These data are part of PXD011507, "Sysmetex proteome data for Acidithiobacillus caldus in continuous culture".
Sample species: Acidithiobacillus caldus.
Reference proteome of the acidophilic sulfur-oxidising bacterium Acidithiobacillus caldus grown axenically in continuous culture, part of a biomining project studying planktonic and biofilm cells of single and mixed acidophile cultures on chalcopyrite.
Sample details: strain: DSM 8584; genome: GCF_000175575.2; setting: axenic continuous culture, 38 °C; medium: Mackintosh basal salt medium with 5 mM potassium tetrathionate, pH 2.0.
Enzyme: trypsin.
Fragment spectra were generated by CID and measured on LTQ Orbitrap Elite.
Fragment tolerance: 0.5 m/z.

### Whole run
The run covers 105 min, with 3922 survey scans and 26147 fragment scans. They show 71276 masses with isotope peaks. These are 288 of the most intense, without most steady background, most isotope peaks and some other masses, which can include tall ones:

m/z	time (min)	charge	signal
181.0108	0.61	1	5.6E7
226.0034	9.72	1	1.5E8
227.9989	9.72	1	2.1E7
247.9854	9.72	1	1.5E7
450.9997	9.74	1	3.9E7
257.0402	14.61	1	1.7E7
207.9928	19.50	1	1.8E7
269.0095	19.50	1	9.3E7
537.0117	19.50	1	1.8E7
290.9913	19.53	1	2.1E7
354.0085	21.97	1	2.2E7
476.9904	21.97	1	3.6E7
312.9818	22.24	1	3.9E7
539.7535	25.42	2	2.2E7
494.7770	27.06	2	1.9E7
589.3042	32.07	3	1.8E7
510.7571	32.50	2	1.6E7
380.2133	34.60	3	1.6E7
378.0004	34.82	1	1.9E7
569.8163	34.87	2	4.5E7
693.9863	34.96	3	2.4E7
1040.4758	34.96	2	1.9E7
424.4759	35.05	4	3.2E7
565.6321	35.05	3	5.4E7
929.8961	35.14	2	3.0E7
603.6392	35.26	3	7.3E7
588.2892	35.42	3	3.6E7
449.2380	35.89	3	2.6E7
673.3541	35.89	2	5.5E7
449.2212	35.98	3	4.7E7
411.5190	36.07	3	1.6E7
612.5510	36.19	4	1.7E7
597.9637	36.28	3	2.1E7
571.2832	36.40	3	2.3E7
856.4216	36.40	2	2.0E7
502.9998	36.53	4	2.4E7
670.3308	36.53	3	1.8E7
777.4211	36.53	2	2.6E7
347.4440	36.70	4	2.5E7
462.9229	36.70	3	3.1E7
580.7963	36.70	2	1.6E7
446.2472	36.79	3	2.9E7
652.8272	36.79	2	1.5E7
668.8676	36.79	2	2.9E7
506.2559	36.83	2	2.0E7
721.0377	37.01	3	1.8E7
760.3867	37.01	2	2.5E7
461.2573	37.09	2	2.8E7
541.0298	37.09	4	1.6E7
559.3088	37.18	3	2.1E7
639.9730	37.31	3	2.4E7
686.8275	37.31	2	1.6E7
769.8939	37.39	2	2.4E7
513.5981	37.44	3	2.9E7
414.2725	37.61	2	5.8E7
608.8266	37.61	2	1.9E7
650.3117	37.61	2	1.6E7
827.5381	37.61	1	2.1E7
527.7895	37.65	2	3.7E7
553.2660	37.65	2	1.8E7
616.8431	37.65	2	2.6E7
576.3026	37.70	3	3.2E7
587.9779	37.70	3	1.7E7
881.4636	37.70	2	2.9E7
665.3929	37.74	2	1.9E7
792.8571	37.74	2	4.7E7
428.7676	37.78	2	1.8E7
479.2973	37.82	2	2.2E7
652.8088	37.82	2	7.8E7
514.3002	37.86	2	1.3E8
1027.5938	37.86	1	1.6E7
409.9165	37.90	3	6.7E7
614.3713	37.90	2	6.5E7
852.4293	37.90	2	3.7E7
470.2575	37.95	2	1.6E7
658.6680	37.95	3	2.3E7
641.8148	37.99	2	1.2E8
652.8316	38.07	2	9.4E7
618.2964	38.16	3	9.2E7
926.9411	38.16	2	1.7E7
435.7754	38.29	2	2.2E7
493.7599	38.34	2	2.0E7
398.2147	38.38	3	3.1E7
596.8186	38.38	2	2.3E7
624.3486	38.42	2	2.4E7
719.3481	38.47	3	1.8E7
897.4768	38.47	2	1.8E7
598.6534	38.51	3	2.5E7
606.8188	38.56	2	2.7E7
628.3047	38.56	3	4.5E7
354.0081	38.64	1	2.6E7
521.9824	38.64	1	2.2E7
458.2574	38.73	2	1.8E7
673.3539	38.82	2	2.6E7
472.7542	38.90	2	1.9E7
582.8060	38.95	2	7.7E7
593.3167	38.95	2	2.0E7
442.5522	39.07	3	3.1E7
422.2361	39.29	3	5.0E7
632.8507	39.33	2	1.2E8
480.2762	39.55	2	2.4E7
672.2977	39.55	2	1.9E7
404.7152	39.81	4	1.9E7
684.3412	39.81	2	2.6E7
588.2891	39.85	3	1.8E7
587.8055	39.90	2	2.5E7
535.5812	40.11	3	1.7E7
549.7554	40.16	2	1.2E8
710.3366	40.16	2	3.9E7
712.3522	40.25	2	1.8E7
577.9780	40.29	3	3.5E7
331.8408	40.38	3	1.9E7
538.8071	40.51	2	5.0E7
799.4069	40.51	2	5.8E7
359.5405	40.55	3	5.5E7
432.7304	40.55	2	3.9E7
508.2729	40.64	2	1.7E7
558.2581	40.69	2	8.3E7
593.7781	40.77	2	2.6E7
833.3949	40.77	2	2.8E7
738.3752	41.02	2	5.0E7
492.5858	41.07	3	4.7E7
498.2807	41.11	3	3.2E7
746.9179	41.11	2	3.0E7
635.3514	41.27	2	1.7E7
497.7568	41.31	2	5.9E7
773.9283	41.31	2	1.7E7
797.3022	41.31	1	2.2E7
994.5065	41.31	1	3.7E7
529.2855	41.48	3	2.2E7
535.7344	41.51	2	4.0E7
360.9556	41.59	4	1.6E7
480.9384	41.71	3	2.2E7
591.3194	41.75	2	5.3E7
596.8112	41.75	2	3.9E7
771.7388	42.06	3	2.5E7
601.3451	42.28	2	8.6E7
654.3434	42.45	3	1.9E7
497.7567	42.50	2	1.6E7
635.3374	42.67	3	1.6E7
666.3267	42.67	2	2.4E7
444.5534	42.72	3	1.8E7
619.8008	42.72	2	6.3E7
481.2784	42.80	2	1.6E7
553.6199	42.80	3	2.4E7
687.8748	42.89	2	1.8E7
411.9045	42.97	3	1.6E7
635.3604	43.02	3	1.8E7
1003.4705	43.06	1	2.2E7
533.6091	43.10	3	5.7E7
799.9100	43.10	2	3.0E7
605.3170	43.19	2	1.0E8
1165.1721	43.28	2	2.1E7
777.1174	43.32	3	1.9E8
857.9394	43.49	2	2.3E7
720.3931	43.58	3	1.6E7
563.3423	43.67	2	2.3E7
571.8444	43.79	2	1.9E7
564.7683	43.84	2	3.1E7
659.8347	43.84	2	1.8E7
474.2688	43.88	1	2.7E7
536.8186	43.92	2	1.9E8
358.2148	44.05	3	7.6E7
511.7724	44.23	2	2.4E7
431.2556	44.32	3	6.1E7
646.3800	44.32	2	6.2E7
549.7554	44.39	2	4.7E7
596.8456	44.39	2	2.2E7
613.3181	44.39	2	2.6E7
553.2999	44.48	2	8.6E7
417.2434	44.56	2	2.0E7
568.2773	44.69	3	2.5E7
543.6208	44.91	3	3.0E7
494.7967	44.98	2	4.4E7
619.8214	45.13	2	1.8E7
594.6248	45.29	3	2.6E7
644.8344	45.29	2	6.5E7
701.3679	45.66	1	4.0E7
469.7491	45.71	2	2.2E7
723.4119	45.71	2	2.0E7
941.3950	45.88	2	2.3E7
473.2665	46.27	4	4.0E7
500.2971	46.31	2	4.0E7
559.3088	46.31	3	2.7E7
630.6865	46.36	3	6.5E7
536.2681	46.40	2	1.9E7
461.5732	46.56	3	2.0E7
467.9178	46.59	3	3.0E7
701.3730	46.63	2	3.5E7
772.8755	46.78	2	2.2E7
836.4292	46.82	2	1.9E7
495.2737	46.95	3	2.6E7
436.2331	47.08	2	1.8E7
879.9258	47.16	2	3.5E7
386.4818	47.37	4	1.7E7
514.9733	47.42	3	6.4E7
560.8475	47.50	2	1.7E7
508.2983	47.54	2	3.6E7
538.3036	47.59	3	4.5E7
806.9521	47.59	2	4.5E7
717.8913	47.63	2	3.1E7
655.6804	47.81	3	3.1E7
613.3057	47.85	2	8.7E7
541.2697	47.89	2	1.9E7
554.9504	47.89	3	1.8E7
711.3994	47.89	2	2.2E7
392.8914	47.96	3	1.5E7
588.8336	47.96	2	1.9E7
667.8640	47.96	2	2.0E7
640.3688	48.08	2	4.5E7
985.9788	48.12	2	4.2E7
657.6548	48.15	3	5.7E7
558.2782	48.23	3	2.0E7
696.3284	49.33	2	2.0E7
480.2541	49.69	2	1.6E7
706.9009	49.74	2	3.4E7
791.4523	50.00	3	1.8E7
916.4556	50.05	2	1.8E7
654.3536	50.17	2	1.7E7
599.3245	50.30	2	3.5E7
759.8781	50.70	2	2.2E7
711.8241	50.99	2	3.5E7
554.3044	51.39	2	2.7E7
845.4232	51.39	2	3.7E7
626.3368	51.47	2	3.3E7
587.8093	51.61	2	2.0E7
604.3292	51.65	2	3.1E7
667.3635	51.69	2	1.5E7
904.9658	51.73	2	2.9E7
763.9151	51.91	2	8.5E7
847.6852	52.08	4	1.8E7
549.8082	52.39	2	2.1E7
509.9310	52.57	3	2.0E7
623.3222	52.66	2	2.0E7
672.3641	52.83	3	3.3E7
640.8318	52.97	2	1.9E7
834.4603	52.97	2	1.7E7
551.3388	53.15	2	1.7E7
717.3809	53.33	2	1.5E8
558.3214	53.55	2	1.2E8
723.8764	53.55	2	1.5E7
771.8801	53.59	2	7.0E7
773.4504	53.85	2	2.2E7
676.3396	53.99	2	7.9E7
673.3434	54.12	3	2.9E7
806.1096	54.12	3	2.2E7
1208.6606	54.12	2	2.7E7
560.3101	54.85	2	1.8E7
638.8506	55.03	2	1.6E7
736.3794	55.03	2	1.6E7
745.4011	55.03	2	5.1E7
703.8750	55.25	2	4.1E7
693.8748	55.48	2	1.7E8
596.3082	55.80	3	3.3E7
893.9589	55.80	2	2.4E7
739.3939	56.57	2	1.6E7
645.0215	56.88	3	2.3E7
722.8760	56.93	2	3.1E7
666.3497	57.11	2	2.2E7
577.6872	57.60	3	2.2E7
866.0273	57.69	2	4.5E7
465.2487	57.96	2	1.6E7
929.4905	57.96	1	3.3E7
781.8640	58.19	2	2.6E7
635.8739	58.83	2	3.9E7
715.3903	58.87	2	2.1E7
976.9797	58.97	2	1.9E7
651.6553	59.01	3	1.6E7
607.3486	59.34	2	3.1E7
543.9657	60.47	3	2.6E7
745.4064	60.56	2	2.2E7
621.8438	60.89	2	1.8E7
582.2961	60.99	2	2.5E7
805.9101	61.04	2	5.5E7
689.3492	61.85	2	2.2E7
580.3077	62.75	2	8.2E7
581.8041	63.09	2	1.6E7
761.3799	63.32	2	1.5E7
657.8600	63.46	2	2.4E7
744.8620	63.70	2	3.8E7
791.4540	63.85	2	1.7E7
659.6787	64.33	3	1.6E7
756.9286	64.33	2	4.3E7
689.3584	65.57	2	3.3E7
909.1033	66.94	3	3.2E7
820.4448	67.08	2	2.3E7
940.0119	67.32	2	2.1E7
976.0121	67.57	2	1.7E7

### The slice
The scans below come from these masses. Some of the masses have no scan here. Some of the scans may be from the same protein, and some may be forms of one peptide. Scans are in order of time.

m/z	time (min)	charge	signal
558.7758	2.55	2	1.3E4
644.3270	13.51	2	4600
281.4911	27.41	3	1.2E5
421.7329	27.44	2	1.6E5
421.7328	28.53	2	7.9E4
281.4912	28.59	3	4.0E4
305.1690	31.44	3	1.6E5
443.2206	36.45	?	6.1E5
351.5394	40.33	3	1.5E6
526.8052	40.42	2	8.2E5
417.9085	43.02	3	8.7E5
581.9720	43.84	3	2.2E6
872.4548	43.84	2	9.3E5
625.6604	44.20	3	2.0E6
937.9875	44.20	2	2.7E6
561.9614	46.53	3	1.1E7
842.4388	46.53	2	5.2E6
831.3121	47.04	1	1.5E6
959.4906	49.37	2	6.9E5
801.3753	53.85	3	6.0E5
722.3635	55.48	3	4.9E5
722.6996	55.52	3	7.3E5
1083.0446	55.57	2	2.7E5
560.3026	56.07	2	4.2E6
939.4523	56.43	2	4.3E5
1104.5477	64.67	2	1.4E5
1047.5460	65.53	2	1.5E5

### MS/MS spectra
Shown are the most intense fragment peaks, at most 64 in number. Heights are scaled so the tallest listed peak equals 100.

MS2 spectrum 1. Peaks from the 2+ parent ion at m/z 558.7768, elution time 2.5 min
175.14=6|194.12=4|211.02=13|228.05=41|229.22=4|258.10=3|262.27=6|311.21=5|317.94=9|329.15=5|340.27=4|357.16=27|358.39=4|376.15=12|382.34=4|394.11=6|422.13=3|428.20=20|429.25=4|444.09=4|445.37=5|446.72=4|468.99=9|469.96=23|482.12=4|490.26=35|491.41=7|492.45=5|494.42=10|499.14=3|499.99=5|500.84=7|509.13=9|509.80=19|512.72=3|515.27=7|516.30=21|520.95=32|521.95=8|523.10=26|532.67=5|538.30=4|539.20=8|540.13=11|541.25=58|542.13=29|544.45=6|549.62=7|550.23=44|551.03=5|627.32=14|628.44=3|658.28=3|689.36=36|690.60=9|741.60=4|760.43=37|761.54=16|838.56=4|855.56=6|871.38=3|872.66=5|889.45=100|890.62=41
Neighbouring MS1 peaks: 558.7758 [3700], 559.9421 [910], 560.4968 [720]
What each peak is: 175.14: y1+ +R | 262.27: y2+ +S | 376.15: y3+ +N | 490.26: y4+ +N | 689.36: y6+ +QA | 760.43: y7+ +A | 889.45: y8+ +E | 228.05: b2+ +VQ | 357.16: b3+ +E | 428.20: b4+ +A | 627.32: b6+ +QA | 871.38: y8-H2O+ | 211.02: b2-NH3+ | 340.27: b3-NH3+ | 538.30: b5-H2O+ | 539.20: b5-NH3+ | 329.15: a3+ | 429.25: b4+ isotope | 491.41: y4+ isotope | 628.44: b6+ isotope | 761.54: y7+ isotope | 890.62: y8+ isotope
Best hit: VQEAQANNSR (99%)
Source protein: Small ribosomal subunit protein uS19 (rpsS, A0A1E7YTS2)

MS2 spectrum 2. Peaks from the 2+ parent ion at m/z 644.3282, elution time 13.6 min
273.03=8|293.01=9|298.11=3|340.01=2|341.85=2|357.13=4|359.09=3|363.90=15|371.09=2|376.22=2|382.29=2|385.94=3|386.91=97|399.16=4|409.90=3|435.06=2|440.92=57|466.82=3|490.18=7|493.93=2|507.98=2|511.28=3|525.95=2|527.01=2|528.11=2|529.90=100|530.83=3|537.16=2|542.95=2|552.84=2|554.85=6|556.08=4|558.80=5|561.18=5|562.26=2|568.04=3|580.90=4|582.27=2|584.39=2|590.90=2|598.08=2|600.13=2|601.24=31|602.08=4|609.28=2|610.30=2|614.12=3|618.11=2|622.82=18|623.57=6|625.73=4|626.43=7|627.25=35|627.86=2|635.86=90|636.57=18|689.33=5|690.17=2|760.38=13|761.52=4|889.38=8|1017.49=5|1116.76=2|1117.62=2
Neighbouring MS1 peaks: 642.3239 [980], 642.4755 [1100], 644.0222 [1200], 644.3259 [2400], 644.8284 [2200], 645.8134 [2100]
Compared with scan 1, this peptide measures about 171.10 Da heavier. Shared peaks include scan 1's y4+, y6+, y7+ and y8+. Shifted by that mass: that scan's b2+ to 399.16 (b3+ here), b3+ to 528.11 (b4+ here).
What each peak is: 490.18: y4+ | 561.18: y5+ +A | 689.33: y6+ +Q | 760.38: y7+ +A | 889.38: y8+ +E | 1017.49: y9+ +Q | 558.80: y10++ +V | 399.16: b3+ +[+43.0058]-KVQ | 528.11: b4+ +E | 359.09: y3-NH3+ | 511.28: b4-NH3+ | 562.26: y5+ isotope | 690.17: y6+ isotope | 761.52: y7+ isotope
Best hit: [+43.0058]-KVQEAQANNSR (90%)
Source protein: Small ribosomal subunit protein uS19 (rpsS, A0A1E7YTS2)

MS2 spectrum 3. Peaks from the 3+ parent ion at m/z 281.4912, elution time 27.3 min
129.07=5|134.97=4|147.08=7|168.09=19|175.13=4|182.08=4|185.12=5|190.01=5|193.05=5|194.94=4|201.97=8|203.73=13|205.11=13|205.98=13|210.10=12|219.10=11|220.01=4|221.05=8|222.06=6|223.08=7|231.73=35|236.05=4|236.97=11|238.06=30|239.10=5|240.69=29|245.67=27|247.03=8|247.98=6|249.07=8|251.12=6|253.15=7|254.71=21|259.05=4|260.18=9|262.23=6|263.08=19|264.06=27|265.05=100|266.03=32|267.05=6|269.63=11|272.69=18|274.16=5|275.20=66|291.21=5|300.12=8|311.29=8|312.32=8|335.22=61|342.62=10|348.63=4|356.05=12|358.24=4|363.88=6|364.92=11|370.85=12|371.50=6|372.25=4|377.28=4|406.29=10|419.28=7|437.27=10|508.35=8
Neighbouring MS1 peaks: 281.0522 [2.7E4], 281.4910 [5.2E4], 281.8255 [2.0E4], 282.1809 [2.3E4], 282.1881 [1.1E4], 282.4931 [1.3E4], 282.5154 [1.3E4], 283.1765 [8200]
What each peak is: 147.08: y1+ +K | 335.22: y3+ +GM | 406.29: y4+ +A | 203.73: y4++ | 236.97: b2+ +VH | 437.27: b4+ +LS | 508.35: b5+ +A | 254.71: b5++ | 260.18: y2-H2O+ | 219.10: b4++ or b2-H2O+
Best hit: VHLSAGMK (95%)
Source protein: Pyrrolo-quinoline quinone repeat domain-containing protein (BAE27_10565, A0A1E7YL61)

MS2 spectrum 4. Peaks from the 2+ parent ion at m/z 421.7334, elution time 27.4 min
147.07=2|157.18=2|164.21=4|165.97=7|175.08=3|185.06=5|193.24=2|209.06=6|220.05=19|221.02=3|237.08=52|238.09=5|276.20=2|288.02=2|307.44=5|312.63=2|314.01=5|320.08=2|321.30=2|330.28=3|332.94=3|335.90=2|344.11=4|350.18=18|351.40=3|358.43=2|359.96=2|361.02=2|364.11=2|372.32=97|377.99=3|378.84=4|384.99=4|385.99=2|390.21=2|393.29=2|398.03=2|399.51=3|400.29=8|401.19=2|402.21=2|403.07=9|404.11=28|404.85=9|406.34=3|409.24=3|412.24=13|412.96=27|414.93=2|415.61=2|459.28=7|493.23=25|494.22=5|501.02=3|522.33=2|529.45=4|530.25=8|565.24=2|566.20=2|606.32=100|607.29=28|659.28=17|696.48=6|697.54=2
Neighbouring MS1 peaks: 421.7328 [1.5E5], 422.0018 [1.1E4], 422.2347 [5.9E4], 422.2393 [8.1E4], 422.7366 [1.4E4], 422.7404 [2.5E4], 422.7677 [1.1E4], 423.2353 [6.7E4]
What each peak is: 147.07: y1+ +K | 493.23: y5+ | 606.32: y6+ +L | 372.32: y7++ +H | 237.08: b2+ +VH | 350.18: b3+ +L | 565.24: b6+ +SAG | 696.48: b7+ +M | 220.05: b2-NH3+ | 209.06: a2+ | 409.24: a4+ | 412.96: precursor-H2O++ | 494.22: y5+ isotope | 607.29: y6+ isotope | 697.54: b7+ isotope
Best hit: VHLSAGMK (99%)
Source protein: Pyrrolo-quinoline quinone repeat domain-containing protein (BAE27_10565, A0A1E7YL61)

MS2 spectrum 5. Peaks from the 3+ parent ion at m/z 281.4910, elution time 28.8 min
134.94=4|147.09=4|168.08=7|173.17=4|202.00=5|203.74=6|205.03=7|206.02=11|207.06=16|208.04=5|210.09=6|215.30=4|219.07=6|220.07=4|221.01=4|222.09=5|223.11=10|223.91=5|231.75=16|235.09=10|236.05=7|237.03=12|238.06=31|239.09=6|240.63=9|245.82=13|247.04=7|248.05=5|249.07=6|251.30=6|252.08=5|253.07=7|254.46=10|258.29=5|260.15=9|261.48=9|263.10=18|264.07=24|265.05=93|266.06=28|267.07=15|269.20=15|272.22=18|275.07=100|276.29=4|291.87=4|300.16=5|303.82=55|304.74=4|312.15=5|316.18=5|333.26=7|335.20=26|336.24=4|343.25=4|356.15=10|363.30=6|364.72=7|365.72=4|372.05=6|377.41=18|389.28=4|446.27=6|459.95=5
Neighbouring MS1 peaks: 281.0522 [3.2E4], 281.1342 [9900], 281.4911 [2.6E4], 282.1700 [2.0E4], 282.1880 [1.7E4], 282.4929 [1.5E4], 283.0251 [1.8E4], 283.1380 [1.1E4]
The same precursor as scan 3. Recurring here: scan 3's b2+, y1+ and y3+.
What each peak is: 147.09: y1+ +K | 335.20: y3+ +GM | 303.82: y6++ +LSA | 237.03: b2+ +VH | 260.15: y2-H2O+ | 245.82: b5-H2O++
Best hit: VHLSAGMK (95%)
Source protein: Pyrrolo-quinoline quinone repeat domain-containing protein (BAE27_10565, A0A1E7YL61)

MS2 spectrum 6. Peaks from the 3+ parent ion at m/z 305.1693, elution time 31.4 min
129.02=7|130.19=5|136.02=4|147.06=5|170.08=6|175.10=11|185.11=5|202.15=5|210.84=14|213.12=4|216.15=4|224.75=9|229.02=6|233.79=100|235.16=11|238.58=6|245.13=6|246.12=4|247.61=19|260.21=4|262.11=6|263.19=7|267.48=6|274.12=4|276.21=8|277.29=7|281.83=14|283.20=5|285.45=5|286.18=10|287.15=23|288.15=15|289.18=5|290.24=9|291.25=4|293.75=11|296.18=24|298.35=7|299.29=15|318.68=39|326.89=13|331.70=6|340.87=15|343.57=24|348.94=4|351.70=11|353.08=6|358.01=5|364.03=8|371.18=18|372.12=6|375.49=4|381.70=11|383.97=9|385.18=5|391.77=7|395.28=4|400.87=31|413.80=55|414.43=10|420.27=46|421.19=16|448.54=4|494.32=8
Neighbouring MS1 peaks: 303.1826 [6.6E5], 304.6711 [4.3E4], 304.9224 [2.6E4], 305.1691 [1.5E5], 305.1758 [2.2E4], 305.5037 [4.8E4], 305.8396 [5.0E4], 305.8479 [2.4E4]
What each peak is: 233.79: y2+ +SK | 420.27: y3+ +W | 413.80: y7++ | 281.83: b3+ +SGH | 247.61: b5++ +VL | 383.97: b7++ +WS | 299.29: precursor-H2O+++ | 421.19: y3+ isotope
Best hit: SGHVLWSK (99%)
Source protein: Pyrrolo-quinoline quinone repeat domain-containing protein (BAE27_10565, A0A1E7YL61)

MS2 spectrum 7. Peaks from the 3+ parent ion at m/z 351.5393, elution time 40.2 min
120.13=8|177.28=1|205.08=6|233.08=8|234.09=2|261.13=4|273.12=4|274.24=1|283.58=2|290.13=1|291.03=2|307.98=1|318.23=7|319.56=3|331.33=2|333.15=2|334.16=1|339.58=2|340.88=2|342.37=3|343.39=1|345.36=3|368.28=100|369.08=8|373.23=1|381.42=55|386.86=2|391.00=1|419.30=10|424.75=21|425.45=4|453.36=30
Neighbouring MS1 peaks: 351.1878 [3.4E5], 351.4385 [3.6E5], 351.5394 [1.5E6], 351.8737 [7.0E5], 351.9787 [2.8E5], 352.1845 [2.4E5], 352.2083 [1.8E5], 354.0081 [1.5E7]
What each peak is: 368.28: y7++ | 424.75: y8++ +I | 453.36: y9++ +G | 205.08: b2+ +FG | 318.23: b3+ +I | 381.42: b8-H2O++ | 120.13: immonium F
Best hit: FGIPGAHVVR (99%)
Source protein: Pyrrolo-quinoline quinone repeat domain-containing protein (BAE27_10565, A0A1E7YL61)

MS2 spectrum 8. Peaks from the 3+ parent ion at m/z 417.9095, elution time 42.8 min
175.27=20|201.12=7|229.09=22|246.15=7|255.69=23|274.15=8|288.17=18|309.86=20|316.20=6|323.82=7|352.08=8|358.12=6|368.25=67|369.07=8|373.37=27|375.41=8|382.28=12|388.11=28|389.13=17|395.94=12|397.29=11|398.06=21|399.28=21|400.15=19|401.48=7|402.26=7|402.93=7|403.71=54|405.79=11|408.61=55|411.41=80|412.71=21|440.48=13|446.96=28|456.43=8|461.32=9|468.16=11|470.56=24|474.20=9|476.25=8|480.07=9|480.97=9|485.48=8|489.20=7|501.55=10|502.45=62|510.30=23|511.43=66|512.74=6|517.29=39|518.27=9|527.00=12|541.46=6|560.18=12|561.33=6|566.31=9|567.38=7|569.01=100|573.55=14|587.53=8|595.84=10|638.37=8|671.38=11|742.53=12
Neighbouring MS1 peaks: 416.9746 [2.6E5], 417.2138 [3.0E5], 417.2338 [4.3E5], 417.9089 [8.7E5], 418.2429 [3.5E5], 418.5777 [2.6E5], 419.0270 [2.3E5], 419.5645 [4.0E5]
What each peak is: 175.27: y1+ +R | 274.15: y2+ +V | 373.37: y3+ +V | 510.30: y4+ +H | 638.37: y6+ +GA | 368.25: y7++ +P | 527.00: y10++ +FGI | 517.29: b4+ | 671.38: b6+ +PG | 742.53: b7+ +A | 440.48: b8++ +H | 518.27: b4+ isotope
Best hit: [+43.0058]-RFGIPGAHVVR (75%)
Source protein: Pyrrolo-quinoline quinone repeat domain-containing protein (BAE27_10565, A0A1E7YL61), if the peptide is right

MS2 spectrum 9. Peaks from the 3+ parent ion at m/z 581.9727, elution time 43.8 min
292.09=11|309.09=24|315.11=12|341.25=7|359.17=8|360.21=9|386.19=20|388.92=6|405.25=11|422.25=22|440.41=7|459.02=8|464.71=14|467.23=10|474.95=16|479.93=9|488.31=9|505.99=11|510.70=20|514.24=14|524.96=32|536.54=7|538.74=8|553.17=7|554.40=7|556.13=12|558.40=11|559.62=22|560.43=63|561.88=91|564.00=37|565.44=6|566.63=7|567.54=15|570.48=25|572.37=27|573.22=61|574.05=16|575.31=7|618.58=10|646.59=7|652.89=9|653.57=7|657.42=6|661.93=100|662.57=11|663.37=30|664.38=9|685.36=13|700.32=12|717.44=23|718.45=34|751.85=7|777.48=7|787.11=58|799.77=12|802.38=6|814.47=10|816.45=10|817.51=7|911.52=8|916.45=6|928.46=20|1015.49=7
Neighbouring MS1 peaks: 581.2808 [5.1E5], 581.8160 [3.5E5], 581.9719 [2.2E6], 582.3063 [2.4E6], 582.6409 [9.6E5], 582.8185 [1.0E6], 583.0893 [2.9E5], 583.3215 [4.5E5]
What each peak is: 341.25: y3+ +GHK | 440.41: y4+ +V | 685.36: y6+ +NM | 814.47: y7+ +E | 928.46: y8+ +N | 464.71: y8++ | 514.24: y9++ +V | 564.00: y10++ +V | 661.93: y12++ +PV | 718.45: y13++ +I | 787.11: y14++ +H | 524.96: y14+++ | 309.09: b2+ +[+43.0058]-QH | 422.25: b3+ +I | 717.44: b6+ +PVV | 359.17: b6++ | 816.45: b7+ +V | 799.77: b14++ | 292.09: b2-NH3+ | 405.25: b3-NH3+ | 652.89: b11++ or y12-H2O++ | 817.51: b7+ isotope
Best hit: [+43.0058]-QHIPVVVNENMVGHK (80%)
Source protein: Small ribosomal subunit protein uS19 (rpsS, A0A1E7YTS2), if the peptide is right

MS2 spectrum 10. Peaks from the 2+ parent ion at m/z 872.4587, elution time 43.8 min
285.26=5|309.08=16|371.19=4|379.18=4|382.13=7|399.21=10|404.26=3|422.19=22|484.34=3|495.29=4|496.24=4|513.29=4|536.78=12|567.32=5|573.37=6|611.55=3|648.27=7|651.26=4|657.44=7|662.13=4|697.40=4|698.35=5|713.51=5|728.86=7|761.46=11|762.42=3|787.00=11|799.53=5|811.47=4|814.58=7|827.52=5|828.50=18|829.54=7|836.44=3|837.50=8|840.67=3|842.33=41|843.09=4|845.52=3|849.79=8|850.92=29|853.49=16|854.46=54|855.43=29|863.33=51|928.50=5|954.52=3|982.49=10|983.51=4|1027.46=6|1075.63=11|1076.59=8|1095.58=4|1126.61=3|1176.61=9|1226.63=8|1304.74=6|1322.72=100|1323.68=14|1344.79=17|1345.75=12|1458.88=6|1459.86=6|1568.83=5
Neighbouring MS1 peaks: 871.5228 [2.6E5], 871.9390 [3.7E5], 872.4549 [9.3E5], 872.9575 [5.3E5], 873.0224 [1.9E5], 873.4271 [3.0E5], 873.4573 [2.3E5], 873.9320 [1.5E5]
What each peak is: 928.50: y8+ | 1027.46: y9+ +V | 1126.61: y10+ +V | 1322.72: y12+ +PV | 787.00: y14++ +HI | 309.08: b2+ +[+43.0058]-QH | 422.19: b3+ +I | 404.26: b3-H2O+ | 863.33: precursor-H2O++ | 1323.68: y12+ isotope
Best hit: [+43.0058]-QHIPVVVNENMVGHK (90%)
Source protein: Small ribosomal subunit protein uS19 (rpsS, A0A1E7YTS2)

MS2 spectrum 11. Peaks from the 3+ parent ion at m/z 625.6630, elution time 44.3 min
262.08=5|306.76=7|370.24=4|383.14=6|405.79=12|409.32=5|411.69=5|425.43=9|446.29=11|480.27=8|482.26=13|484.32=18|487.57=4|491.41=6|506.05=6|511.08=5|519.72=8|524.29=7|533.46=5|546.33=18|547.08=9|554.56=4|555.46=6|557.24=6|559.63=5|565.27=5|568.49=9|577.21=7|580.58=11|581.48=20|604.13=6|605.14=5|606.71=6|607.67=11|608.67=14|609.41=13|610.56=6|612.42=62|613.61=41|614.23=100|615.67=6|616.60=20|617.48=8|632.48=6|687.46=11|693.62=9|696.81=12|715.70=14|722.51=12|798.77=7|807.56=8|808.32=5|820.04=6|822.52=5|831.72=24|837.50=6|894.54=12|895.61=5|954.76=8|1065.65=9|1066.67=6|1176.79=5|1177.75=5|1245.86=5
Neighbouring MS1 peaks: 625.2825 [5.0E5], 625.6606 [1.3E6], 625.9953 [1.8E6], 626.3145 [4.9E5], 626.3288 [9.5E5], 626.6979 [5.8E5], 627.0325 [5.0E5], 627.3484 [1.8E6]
What each peak is: 262.08: y2+ +DK | 446.29: y4+ +AL | 609.41: y5+ +Y | 722.51: y6+ +L | 837.50: y7+ +D | 894.54: y8+ +G | 1065.65: y10+ +GN | 533.46: y10++ | 632.48: y12++ +PT | 696.81: y13++ +Q | 484.32: b4+ | 612.42: b5+ +Q | 306.76: b5++ | 405.79: b7++ +PT | 491.41: b9++ +GN | 519.72: b10++ +G | 715.70: b13++ +DLY | 807.56: b15++ +AL | 524.29: y10-H2O++ | 687.46: y13-H2O++ | 425.43: b8-H2O++ | 482.26: b9-H2O++ | 568.49: b11-H2O++ | 610.56: y5+ isotope | 895.61: y8+ isotope | 1066.67: y10+ isotope
Best hit: DRVIQPTGNGDLYALDK (99%)
Source protein: Pyrrolo-quinoline quinone repeat domain-containing protein (BAE27_10565, A0A1E7YL61)

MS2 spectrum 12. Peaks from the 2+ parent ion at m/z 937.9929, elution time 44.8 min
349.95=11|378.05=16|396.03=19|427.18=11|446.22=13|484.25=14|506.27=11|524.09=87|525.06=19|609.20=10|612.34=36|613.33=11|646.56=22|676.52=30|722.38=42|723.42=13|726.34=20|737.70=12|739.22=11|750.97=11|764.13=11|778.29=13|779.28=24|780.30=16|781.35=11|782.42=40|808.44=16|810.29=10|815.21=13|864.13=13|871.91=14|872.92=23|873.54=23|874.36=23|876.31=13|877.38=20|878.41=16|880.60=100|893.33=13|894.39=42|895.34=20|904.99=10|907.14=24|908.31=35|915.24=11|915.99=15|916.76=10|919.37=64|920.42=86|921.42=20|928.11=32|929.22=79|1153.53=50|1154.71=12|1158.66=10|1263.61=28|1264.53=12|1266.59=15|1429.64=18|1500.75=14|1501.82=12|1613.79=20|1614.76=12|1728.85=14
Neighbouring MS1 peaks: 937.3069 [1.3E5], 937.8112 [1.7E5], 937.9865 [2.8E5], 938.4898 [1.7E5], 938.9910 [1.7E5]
The same neutral mass as scan 11, at another charge and at about the same time. Recurring here: scan 11's b4+, b5+, y4+, y5+, y6+ and y8+.
What each peak is: 446.22: y4+ | 609.20: y5+ +Y | 722.38: y6+ +L | 894.39: y8+ +GD | 1263.61: y12+ | 880.60: y16++ | 484.25: b4+ | 612.34: b5+ +Q | 810.29: b7+ +PT | 1153.53: b11+ | 1266.59: b12+ +L | 1429.64: b13+ +Y | 1500.75: b14+ +A | 750.97: b14++ | 1613.79: b15+ +L | 1728.85: b16+ +D | 877.38: y8-NH3+ | 782.42: a7+ | 929.22: precursor-H2O++ | 613.33: b5+ isotope | 723.42: y6+ isotope | 895.34: y8+ isotope | 1154.71: b11+ isotope | 1264.53: y12+ isotope | 1501.82: b14+ isotope | 1614.76: b15+ isotope
Best hit: DRVIQPTGNGDLYALDK (90%)
Source protein: Pyrrolo-quinoline quinone repeat domain-containing protein (BAE27_10565, A0A1E7YL61)

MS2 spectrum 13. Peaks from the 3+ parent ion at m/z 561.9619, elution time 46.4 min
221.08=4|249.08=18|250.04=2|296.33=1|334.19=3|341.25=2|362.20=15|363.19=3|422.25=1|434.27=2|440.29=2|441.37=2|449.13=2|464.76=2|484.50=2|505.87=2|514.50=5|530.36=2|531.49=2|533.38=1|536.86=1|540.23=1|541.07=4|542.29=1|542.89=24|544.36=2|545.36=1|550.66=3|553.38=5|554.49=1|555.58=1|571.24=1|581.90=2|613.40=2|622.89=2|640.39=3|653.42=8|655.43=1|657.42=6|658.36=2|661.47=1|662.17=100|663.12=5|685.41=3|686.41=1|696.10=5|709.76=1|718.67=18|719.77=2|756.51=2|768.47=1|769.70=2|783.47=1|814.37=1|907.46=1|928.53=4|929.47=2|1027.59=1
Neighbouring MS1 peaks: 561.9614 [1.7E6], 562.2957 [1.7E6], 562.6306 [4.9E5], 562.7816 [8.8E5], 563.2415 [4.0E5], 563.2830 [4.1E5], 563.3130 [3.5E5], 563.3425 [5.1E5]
Compared with scan 10, this peptide measures about 60.04 Da lighter. The peaks in common include that scan's y8+. Shifted by that mass: scan 10's b2+ to 249.08, b3+ to 362.20.
What each peak is: 341.25: y3+ +GHK | 685.41: y6+ +NMV | 928.53: y8+ +NE | 464.76: y8++ | 514.50: y9++ +V | 613.40: y11++ +VV | 662.17: y12++ +P | 718.67: y13++ +I | 249.08: b2+ +[-17.0265]-QH | 362.20: b3+ +I | 657.42: b6+ +PVV | 553.38: y5-H2O+ | 640.39: b6-NH3+ | 334.19: a3+ | 530.36: a5+ | 363.19: b3+ isotope | 554.49: y5-H2O+ isotope | 658.36: b6+ isotope | 686.41: y6+ isotope | 929.47: y8+ isotope
Best hit: [-17.0265]-QHIPVVVNENMVGHK (99%)
Source protein: Small ribosomal subunit protein uS19 (rpsS, A0A1E7YTS2)

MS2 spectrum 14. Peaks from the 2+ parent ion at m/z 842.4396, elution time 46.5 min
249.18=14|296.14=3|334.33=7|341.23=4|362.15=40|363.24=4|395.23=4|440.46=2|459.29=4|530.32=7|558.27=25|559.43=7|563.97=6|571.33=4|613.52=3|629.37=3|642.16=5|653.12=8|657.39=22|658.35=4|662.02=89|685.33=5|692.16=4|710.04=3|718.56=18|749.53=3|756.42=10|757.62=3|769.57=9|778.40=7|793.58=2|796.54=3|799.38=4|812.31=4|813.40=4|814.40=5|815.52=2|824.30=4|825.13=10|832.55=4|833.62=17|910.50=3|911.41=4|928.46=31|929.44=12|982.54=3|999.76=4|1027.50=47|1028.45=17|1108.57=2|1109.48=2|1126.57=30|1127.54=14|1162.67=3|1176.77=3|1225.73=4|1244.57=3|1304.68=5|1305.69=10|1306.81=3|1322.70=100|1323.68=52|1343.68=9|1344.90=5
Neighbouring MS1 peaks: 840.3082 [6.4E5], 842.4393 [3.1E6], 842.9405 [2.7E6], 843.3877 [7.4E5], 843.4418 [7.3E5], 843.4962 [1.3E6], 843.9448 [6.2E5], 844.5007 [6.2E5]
The same neutral mass as scan 13, in a different charge state and at about the same time. Shared peaks include scan 13's b2+, b3+, b6+, y3+, y6+, y8+, y12++ and y13++.
What each peak is: 341.23: y3+ +GHK | 571.33: y5+ +MV | 685.33: y6+ +N | 814.40: y7+ +E | 928.46: y8+ +N | 1027.50: y9+ +V | 1126.57: y10+ +V | 563.97: y10++ | 1225.73: y11+ +V | 1322.70: y12+ +P | 662.02: y12++ | 718.56: y13++ +I | 249.18: b2+ +[-17.0265]-QH | 362.15: b3+ +I | 459.29: b4+ +P | 558.27: b5+ +V | 657.39: b6+ +V | 756.42: b7+ +V | 1244.57: b11+ | 1343.68: b12+ +V | 769.57: b14++ +GH | 910.50: y8-H2O+ | 911.41: y8-NH3+ | 1108.57: y10-H2O+ | 1109.48: y10-NH3+ | 1304.68: y12-H2O+ | 1305.69: y12-NH3+ | 982.54: b9-NH3+ | 334.33: a3+ | 530.32: a5+ | 629.37: a6+ | 833.62: precursor-H2O++ | 363.24: b3+ isotope | 559.43: b5+ isotope | 658.35: b6+ isotope | 815.52: y7+ isotope | 929.44: y8+ isotope | 1028.45: y9+ isotope | 1127.54: y10+ isotope | 1306.81: y12-NH3+ isotope | 1323.68: y12+ isotope
Best hit: [-17.0265]-QHIPVVVNENMVGHK (99%)
Source protein: Small ribosomal subunit protein uS19 (rpsS, A0A1E7YTS2)

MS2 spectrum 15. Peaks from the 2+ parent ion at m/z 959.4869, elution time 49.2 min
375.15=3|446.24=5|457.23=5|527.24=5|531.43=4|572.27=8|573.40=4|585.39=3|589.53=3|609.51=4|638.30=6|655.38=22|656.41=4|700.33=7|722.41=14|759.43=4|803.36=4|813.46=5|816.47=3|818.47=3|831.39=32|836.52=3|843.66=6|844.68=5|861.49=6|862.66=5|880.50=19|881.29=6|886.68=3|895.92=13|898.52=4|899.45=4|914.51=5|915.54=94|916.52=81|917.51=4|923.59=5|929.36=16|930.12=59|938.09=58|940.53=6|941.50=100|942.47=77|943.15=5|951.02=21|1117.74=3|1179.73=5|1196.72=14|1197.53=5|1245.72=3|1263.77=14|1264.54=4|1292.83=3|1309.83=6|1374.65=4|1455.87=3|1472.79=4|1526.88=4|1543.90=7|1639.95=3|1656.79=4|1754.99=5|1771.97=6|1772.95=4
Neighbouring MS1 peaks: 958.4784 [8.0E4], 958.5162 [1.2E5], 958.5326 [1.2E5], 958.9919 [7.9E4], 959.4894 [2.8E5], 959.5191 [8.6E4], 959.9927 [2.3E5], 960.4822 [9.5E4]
Relative to scan 12, the neutral mass is about 42.99 Da heavier. The peaks in common include that scan's y4+, y5+, y6+, y12+ and y16++. Shifted by that mass: scan 12's b11+ to 1196.72, b12+ to 1309.83, b13+ to 1472.79, b14+ to 1543.90, b16+ to 1771.97.
What each peak is: 446.24: y4+ | 609.51: y5+ +Y | 722.41: y6+ +L | 1263.77: y12+ | 880.50: y16++ | 1196.72: b11+ | 1309.83: b12+ +L | 1472.79: b13+ +Y | 1543.90: b14+ +A | 1771.97: b16+ +LD | 1245.72: y12-H2O+ | 836.52: b7-NH3+ | 1179.73: b11-NH3+ | 1292.83: b12-NH3+ | 1455.87: b13-NH3+ | 1526.88: b14-NH3+ | 1639.95: b15-NH3+ | 1754.99: b16-NH3+ | 655.38: b5+ or b12++ | 1197.53: b11+ isotope | 1772.95: b16+ isotope
Best hit: [+43.0058]-DRVIQPTGNGDLYALDK (80%)
Source protein: Pyrrolo-quinoline quinone repeat domain-containing protein (BAE27_10565, A0A1E7YL61), if the peptide is right

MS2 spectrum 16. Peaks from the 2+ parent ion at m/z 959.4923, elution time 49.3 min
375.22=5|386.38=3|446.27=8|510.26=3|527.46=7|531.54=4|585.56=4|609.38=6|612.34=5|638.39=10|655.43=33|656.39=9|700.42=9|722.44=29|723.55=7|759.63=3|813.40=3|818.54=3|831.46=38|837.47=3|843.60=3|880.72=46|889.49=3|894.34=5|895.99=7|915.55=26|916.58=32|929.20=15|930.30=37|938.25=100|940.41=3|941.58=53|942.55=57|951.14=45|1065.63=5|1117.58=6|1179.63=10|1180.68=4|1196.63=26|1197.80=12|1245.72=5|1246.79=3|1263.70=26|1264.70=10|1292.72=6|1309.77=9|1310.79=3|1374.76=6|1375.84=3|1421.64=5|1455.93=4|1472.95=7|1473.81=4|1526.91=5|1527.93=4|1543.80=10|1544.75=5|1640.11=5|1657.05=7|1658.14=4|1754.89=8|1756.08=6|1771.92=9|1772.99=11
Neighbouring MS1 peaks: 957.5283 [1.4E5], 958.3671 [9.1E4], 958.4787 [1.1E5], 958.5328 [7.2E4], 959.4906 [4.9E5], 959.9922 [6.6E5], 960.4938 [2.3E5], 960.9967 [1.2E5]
Against scan 12, the neutral mass is about 43.00 Da heavier. The peaks in common include that scan's y4+, y5+, y6+, y12+ and y16++. Shifted by that mass: that scan's b4+ to 527.46, b5+ to 655.43, b11+ to 1196.63, b12+ to 1309.77, b14+ to 1543.80.
What each peak is: 375.22: y3+ +LDK | 446.27: y4+ +A | 609.38: y5+ +Y | 722.44: y6+ +L | 837.47: y7+ +D | 1065.63: y10+ +GNG | 1263.70: y12+ +PT | 880.72: y16++ | 527.46: b4+ | 655.43: b5+ +Q | 1196.63: b11+ | 1309.77: b12+ +L | 1543.80: b14+ +YA | 1771.92: b16+ +LD | 1245.72: y12-H2O+ | 1374.76: y13-NH3+ | 510.26: b4-NH3+ | 638.39: b5-NH3+ | 1179.63: b11-NH3+ | 1292.72: b12-NH3+ | 1526.91: b14-NH3+ | 1754.89: b16-NH3+ | 386.38: a3+ | 656.39: b5+ isotope | 723.55: y6+ isotope | 1180.68: b11-NH3+ isotope | 1197.80: b11+ isotope | 1246.79: y12-H2O+ isotope | 1264.70: y12+ isotope | 1310.79: b12+ isotope | 1375.84: y13-NH3+ isotope | 1527.93: b14-NH3+ isotope | 1544.75: b14+ isotope | 1756.08: b16-NH3+ isotope | 1772.99: b16+ isotope
Best hit: [+43.0058]-DRVIQPTGNGDLYALDK (80%)
Source protein: Pyrrolo-quinoline quinone repeat domain-containing protein (BAE27_10565, A0A1E7YL61), if the peptide is right

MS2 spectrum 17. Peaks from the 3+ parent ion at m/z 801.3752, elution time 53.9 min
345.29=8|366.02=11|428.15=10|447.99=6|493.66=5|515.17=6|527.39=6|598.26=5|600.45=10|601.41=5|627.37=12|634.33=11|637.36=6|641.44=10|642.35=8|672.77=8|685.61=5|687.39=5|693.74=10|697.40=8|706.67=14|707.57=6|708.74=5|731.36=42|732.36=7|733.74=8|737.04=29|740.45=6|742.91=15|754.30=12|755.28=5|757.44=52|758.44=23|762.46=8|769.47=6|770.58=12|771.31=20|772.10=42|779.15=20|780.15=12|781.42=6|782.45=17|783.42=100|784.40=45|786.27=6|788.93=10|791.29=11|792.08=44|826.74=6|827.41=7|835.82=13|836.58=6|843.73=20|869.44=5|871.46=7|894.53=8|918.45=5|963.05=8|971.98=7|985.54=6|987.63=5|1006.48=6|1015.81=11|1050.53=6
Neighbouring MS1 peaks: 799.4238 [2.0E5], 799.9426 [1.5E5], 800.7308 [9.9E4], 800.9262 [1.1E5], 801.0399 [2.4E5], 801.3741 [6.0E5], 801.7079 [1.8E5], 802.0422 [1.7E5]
What each peak is: 634.33: y6+ | 731.36: y7+ +P | 894.53: y8+ +Y | 762.46: y14++ | 1050.53: y19++ | 672.77: b12++ | 754.30: b13++ +Y | 835.82: b14++ +Y
Best hit: WDTYALQGSHNAYYPSGFPAR at M+1 (85%)
Source protein: Pyrrolo-quinoline quinone repeat domain-containing protein (BAE27_10565, A0A1E7YL61)

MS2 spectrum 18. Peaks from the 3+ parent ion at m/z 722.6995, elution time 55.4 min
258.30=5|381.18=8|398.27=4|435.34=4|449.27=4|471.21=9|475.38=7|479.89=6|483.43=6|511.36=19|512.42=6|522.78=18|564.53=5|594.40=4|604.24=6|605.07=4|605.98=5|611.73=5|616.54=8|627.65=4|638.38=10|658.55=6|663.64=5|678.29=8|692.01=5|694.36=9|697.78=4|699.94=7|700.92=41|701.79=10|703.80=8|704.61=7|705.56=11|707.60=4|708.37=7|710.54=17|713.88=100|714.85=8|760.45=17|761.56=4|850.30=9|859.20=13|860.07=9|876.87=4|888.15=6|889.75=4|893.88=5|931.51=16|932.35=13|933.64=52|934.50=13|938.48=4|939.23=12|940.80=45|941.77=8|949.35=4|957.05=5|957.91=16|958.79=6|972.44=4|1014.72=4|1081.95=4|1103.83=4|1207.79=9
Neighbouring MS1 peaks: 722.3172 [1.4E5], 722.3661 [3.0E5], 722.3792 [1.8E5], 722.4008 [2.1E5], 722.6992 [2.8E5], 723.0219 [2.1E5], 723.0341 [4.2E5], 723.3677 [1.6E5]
What each peak is: 760.45: y7+ | 479.89: y9++ +PT | 859.20: y16++ | 940.80: y17++ +Y | 449.27: b3+ +WVY | 1207.79: b10+ | 604.24: b10++ | 931.51: y17-H2O++ | 694.36: b12-H2O++ | 258.30: a2+ | 471.21: y9-NH3++ or y9-H2O++ | 761.56: y7+ isotope
Best hit: WVYPTKGEDMPTPVFVNGK at M+1 (50%)
Source protein: Pyrrolo-quinoline quinone repeat domain-containing protein (BAE27_10565, A0A1E7YL61), if the peptide is right

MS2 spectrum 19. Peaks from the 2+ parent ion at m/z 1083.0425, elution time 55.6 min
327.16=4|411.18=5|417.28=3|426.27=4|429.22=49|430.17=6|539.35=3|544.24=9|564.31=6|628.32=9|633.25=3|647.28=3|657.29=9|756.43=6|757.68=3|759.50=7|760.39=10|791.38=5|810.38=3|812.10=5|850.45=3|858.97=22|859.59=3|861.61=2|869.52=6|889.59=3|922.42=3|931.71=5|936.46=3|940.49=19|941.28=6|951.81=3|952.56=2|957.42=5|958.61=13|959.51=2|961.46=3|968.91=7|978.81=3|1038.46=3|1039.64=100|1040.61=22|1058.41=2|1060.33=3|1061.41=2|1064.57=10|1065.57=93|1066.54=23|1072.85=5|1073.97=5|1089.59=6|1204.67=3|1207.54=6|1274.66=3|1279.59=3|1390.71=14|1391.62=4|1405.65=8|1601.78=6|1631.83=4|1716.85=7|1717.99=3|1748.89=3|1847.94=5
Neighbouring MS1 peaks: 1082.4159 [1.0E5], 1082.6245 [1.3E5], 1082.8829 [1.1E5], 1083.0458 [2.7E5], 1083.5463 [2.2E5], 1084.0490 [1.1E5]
What each peak is: 417.28: y4+ | 564.31: y5+ +F | 760.39: y7+ +PV | 861.61: y8+ +T | 958.61: y9+ +P | 1089.59: y10+ +M | 1204.67: y11+ +D | 1390.71: y13+ +GE | 810.38: y15++ +TK | 1716.85: y16+ +P | 858.97: y16++ | 647.28: b5+ | 961.46: b8+ +KGE | 1207.54: b10+ +DM | 1405.65: b12+ +PT | 1748.89: b15+ +PVF | 1847.94: b16+ +V | 1058.41: b9-H2O+ | 940.49: y9-H2O+ or y17++ | 959.51: y9+ isotope | 1391.62: y13+ isotope | 1717.99: y16+ isotope
Best hit: WVYPTKGEDMPTPVFVNGK (99%)
Source protein: Pyrrolo-quinoline quinone repeat domain-containing protein (BAE27_10565, A0A1E7YL61)

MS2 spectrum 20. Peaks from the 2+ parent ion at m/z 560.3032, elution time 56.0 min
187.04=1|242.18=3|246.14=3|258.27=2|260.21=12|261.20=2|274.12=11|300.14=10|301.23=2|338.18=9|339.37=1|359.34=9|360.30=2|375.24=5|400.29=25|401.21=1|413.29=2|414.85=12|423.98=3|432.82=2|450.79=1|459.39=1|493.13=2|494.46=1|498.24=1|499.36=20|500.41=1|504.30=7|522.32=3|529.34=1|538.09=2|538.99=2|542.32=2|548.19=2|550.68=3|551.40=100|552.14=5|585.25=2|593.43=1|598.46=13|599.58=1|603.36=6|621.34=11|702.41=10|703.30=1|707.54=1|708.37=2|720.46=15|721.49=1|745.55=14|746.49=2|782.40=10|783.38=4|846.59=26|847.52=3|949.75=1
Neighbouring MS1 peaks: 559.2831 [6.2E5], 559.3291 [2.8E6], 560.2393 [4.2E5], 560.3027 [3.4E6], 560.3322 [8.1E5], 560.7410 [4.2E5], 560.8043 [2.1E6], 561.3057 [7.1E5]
What each peak is: 400.29: y4+ | 499.36: y5+ +V | 598.46: y6+ +V | 300.14: y6++ | 745.55: y7+ +F | 846.59: y8+ +T | 423.98: y8++ | 274.12: b2+ +SW | 375.24: b3+ +T | 522.32: b4+ +F | 621.34: b5+ +V | 720.46: b6+ +V | 414.85: y8-H2O++ | 504.30: b4-H2O+ | 603.36: b5-H2O+ | 702.41: b6-H2O+ | 551.40: precursor-H2O++ | 401.21: y4+ isotope | 500.41: y5+ isotope | 599.58: y6+ isotope | 703.30: b6-H2O+ isotope | 721.49: b6+ isotope | 746.49: y7+ isotope | 847.52: y8+ isotope
Best hit: SWTFVVPGAR (99%)
Source protein: Pyrrolo-quinoline quinone repeat domain-containing protein (BAE27_10565, A0A1E7YL61)

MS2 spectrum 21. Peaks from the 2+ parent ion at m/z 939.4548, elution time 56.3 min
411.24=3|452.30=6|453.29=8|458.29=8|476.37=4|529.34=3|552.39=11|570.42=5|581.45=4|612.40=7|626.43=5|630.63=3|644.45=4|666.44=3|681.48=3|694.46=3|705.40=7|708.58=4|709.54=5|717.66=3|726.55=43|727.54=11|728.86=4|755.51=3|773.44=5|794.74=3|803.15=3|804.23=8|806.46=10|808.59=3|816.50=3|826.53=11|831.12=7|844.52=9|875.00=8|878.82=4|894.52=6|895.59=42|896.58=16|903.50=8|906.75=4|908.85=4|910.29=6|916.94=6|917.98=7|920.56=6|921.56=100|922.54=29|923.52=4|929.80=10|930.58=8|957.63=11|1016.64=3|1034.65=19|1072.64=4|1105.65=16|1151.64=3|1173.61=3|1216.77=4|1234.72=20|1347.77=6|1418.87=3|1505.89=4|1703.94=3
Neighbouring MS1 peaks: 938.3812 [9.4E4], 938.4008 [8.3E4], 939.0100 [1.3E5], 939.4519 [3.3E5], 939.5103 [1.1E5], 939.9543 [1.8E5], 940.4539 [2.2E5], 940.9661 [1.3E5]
What each peak is: 476.37: y4+ | 705.40: y6+ +ND | 806.46: y7+ +T | 921.56: y8+ +D | 1034.65: y9+ +I | 1105.65: y10+ +A | 1234.72: y11+ +E | 1347.77: y12+ +I | 1418.87: y13+ +A | 1505.89: y14+ +S | 803.15: y15++ +V | 644.45: b7+ | 773.44: b8+ +E | 844.52: b9+ +A | 957.63: b10+ +I | 1072.64: b11+ +D | 1173.61: b12+ +T | 1703.94: b17+ | 458.29: y4-H2O+ | 903.50: y8-H2O+ | 1016.64: y9-H2O+ | 1216.77: y11-H2O+ | 626.43: b7-H2O+ | 755.51: b8-H2O+ | 826.53: b9-H2O+ | 816.50: a9+ | 922.54: y8+ isotope
Best hit: GTDVSAIEAIDTNDGMLR (99%)
Source protein: Pyrrolo-quinoline quinone repeat domain-containing protein (BAE27_10565, A0A1E7YL61)

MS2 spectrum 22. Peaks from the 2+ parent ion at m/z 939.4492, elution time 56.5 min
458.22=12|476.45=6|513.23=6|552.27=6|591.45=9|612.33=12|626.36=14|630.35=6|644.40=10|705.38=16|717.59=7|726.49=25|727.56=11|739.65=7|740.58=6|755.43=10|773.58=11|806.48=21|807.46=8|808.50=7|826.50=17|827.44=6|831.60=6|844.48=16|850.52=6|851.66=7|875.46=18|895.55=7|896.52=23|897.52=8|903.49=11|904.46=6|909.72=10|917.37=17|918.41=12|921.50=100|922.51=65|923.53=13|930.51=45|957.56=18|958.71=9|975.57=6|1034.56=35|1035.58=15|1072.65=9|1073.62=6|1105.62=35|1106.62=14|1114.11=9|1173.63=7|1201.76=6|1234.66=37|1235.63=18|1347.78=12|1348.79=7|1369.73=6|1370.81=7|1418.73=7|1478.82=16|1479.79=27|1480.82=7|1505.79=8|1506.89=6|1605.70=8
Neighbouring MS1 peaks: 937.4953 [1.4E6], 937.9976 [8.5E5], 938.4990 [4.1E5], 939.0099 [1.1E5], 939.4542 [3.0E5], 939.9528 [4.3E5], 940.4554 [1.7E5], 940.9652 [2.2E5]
Same precursor as scan 21 and at about the same time. The peaks in common include scan 21's y7+, y8+, y9+, y10+, y11+, y12+, y13+ and y14+.
What each peak is: 476.45: y4+ | 591.45: y5+ +D | 705.38: y6+ +N | 806.48: y7+ +T | 921.50: y8+ +D | 1034.56: y9+ +I | 1105.62: y10+ +A | 1234.66: y11+ +E | 1347.78: y12+ +I | 1418.73: y13+ +A | 1505.79: y14+ +S | 644.40: b7+ | 773.58: b8+ +E | 844.48: b9+ +A | 957.56: b10+ +I | 1072.65: b11+ +D | 1173.63: b12+ +T | 903.49: y8-H2O+ | 851.66: y16-H2O++ | 513.23: b6-H2O+ | 626.36: b7-H2O+ | 755.43: b8-H2O+ | 826.50: b9-H2O+ | 930.51: precursor-H2O++ | 807.46: y7+ isotope | 827.44: b9-H2O+ isotope | 922.51: y8+ isotope | 958.71: b10+ isotope | 1035.58: y9+ isotope | 1073.62: b11+ isotope | 1106.62: y10+ isotope | 1235.63: y11+ isotope | 1348.79: y12+ isotope | 1506.89: y14+ isotope
Best hit: GTDVSAIEAIDTNDGMLR (99%)
Source protein: Pyrrolo-quinoline quinone repeat domain-containing protein (BAE27_10565, A0A1E7YL61)

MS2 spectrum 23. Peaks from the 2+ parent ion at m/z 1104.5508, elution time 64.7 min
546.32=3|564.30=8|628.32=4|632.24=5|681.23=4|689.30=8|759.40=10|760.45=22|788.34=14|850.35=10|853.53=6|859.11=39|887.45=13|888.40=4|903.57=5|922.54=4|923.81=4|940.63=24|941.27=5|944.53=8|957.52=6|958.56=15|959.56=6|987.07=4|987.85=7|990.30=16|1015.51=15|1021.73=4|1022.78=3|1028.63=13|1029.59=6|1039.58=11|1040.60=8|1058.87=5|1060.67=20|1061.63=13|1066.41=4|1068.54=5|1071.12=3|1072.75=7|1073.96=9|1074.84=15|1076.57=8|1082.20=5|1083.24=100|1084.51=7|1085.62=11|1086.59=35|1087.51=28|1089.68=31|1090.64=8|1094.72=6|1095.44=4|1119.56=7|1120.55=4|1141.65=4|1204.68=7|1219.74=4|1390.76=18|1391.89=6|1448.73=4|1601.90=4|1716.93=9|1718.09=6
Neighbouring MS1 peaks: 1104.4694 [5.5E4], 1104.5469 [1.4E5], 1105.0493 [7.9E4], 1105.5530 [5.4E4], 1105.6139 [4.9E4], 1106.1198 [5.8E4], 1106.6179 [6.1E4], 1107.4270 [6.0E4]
Compared with scan 19, this peptide measures about 43.02 Da heavier. Shared peaks include scan 19's y5+, y7+, y9+, y10+, y11+, y13+, y16+ and y16++. Moved by the same mass: that scan's b12+ to 1448.73.
What each peak is: 564.30: y5+ | 760.45: y7+ +PV | 958.56: y9+ +PT | 1089.68: y10+ +M | 1204.68: y11+ +D | 1390.76: y13+ +GE | 1716.93: y16+ +PTK | 859.11: y16++ | 990.30: y18++ +VY | 1119.56: b9+ | 1448.73: b12+ +MPT | 546.32: y5-H2O+ | 1601.90: y15-H2O+ | 940.63: y17++ or y9-H2O+ | 959.56: y9+ isotope | 1090.64: y10+ isotope | 1120.55: b9+ isotope | 1391.89: y13+ isotope | 1718.09: y16+ isotope
Best hit: [+43.0058]-WVYPTKGEDMPTPVFVNGK (90%)
Source protein: Pyrrolo-quinoline quinone repeat domain-containing protein (BAE27_10565, A0A1E7YL61)

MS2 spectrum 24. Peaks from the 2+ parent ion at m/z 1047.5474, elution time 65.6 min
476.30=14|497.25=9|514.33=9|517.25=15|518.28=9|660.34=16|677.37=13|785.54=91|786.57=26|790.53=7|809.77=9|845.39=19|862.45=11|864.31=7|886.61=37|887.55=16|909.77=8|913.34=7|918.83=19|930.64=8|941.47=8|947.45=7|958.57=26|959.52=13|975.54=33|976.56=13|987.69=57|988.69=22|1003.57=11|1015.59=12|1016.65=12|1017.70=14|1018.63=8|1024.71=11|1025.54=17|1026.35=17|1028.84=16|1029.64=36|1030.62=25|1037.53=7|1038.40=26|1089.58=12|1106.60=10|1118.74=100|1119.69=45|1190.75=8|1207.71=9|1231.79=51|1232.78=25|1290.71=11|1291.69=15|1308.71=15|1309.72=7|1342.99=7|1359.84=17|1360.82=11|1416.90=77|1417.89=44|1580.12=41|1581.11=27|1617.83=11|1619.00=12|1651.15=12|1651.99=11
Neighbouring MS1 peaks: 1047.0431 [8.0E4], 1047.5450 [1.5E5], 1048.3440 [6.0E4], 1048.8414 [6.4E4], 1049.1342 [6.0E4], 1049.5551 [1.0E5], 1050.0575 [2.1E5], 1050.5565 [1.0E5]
What each peak is: 476.30: y4+ | 785.54: y7+ +PLV | 886.61: y8+ +T | 987.69: y9+ +T | 1118.74: y10+ +M | 1231.79: y11+ +I | 1359.84: y12+ +Q | 1416.90: y13+ +G | 1580.12: y14+ +Y | 790.53: y14++ | 918.83: y17++ +ANA | 514.33: b5+ | 677.37: b6+ +Y | 862.45: b8+ +GQ | 975.54: b9+ +I | 1106.60: b10+ +M | 1207.71: b11+ +T | 1308.71: b12+ +T | 1617.83: b15+ +PLV | 1342.99: y12-NH3+ | 909.77: y17-H2O++ | 497.25: b5-NH3+ | 660.34: b6-NH3+ | 845.39: b8-NH3+ | 958.57: b9-NH3+ | 1089.58: b10-NH3+ | 1290.71: b12-H2O+ | 1291.69: b12-NH3+ | 947.45: a9+ | 1038.40: precursor-H2O++ | 786.57: y7+ isotope | 887.55: y8+ isotope | 959.52: b9-NH3+ isotope | 976.56: b9+ isotope | 988.69: y9+ isotope | 1119.69: y10+ isotope | 1232.78: y11+ isotope | 1309.72: b12+ isotope | 1360.82: y12+ isotope | 1417.89: y13+ isotope | 1581.11: y14+ isotope | 1619.00: b15+ isotope
Best hit: WAANAYGQIMTTPLVETVK at M+1 (99%)
Source protein: Pyrrolo-quinoline quinone repeat domain-containing protein (BAE27_10565, A0A1E7YL61)

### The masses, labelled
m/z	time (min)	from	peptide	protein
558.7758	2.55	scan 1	VQEAQANNSR	rpsS
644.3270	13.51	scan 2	[+43.0058]-KVQEAQANNSR	rpsS
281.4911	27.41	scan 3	VHLSAGMK	Pyrrolo-quinoline quinone repeat domain-containing protein (A0A1E7YL61)
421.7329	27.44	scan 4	VHLSAGMK	Pyrrolo-quinoline quinone repeat domain-containing protein (A0A1E7YL61)
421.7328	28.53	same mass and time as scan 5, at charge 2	VHLSAGMK	Pyrrolo-quinoline quinone repeat domain-containing protein (A0A1E7YL61)
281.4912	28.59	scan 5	VHLSAGMK	Pyrrolo-quinoline quinone repeat domain-containing protein (A0A1E7YL61)
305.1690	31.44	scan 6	SGHVLWSK	Pyrrolo-quinoline quinone repeat domain-containing protein (A0A1E7YL61)
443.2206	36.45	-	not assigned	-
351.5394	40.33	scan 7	FGIPGAHVVR	Pyrrolo-quinoline quinone repeat domain-containing protein (A0A1E7YL61)
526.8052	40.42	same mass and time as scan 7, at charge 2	FGIPGAHVVR	Pyrrolo-quinoline quinone repeat domain-containing protein (A0A1E7YL61)
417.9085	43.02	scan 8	[+43.0058]-RFGIPGAHVVR (uncertain)	Pyrrolo-quinoline quinone repeat domain-containing protein (A0A1E7YL61), if the peptide is right
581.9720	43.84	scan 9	[+43.0058]-QHIPVVVNENMVGHK (uncertain)	rpsS, if the peptide is right
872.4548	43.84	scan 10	[+43.0058]-QHIPVVVNENMVGHK	rpsS
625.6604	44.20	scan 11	DRVIQPTGNGDLYALDK	Pyrrolo-quinoline quinone repeat domain-containing protein (A0A1E7YL61)
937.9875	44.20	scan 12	DRVIQPTGNGDLYALDK	Pyrrolo-quinoline quinone repeat domain-containing protein (A0A1E7YL61)
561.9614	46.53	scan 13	[-17.0265]-QHIPVVVNENMVGHK	rpsS
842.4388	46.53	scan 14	[-17.0265]-QHIPVVVNENMVGHK	rpsS
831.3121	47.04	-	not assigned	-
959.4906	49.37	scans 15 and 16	[+43.0058]-DRVIQPTGNGDLYALDK (uncertain)	Pyrrolo-quinoline quinone repeat domain-containing protein (A0A1E7YL61), if the peptide is right
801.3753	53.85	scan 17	WDTYALQGSHNAYYPSGFPAR at M+1	Pyrrolo-quinoline quinone repeat domain-containing protein (A0A1E7YL61)
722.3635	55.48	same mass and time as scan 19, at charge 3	WVYPTKGEDMPTPVFVNGK	Pyrrolo-quinoline quinone repeat domain-containing protein (A0A1E7YL61)
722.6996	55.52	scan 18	WVYPTKGEDMPTPVFVNGK at M+1 (uncertain)	Pyrrolo-quinoline quinone repeat domain-containing protein (A0A1E7YL61), if the peptide is right
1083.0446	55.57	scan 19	WVYPTKGEDMPTPVFVNGK	Pyrrolo-quinoline quinone repeat domain-containing protein (A0A1E7YL61)
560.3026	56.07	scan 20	SWTFVVPGAR	Pyrrolo-quinoline quinone repeat domain-containing protein (A0A1E7YL61)
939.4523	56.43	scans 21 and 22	GTDVSAIEAIDTNDGMLR	Pyrrolo-quinoline quinone repeat domain-containing protein (A0A1E7YL61)
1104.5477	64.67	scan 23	[+43.0058]-WVYPTKGEDMPTPVFVNGK	Pyrrolo-quinoline quinone repeat domain-containing protein (A0A1E7YL61)
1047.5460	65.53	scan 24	WAANAYGQIMTTPLVETVK at M+1	Pyrrolo-quinoline quinone repeat domain-containing protein (A0A1E7YL61)

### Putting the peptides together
- Scans 1, 2, 10, 13 and 14: 3 peptides of Small ribosomal subunit protein uS19 (rpsS, A0A1E7YTS2). These scans cover residues 18-28 and 56-70 of its 91 residues. Scan 9 may belong here too.
- Scans 3, 4, 5, 6, 7, 11, 12, 17, 19, 20, 21, 22, 23 and 24: 9 peptides of Pyrrolo-quinoline quinone repeat domain-containing protein (BAE27_10565, A0A1E7YL61). These scans cover residues 65-95, 146-164, 186-232, 349-356, 403-410 and 418-434 of its 485 residues. Scans 8, 15, 16 and 18 may belong here too.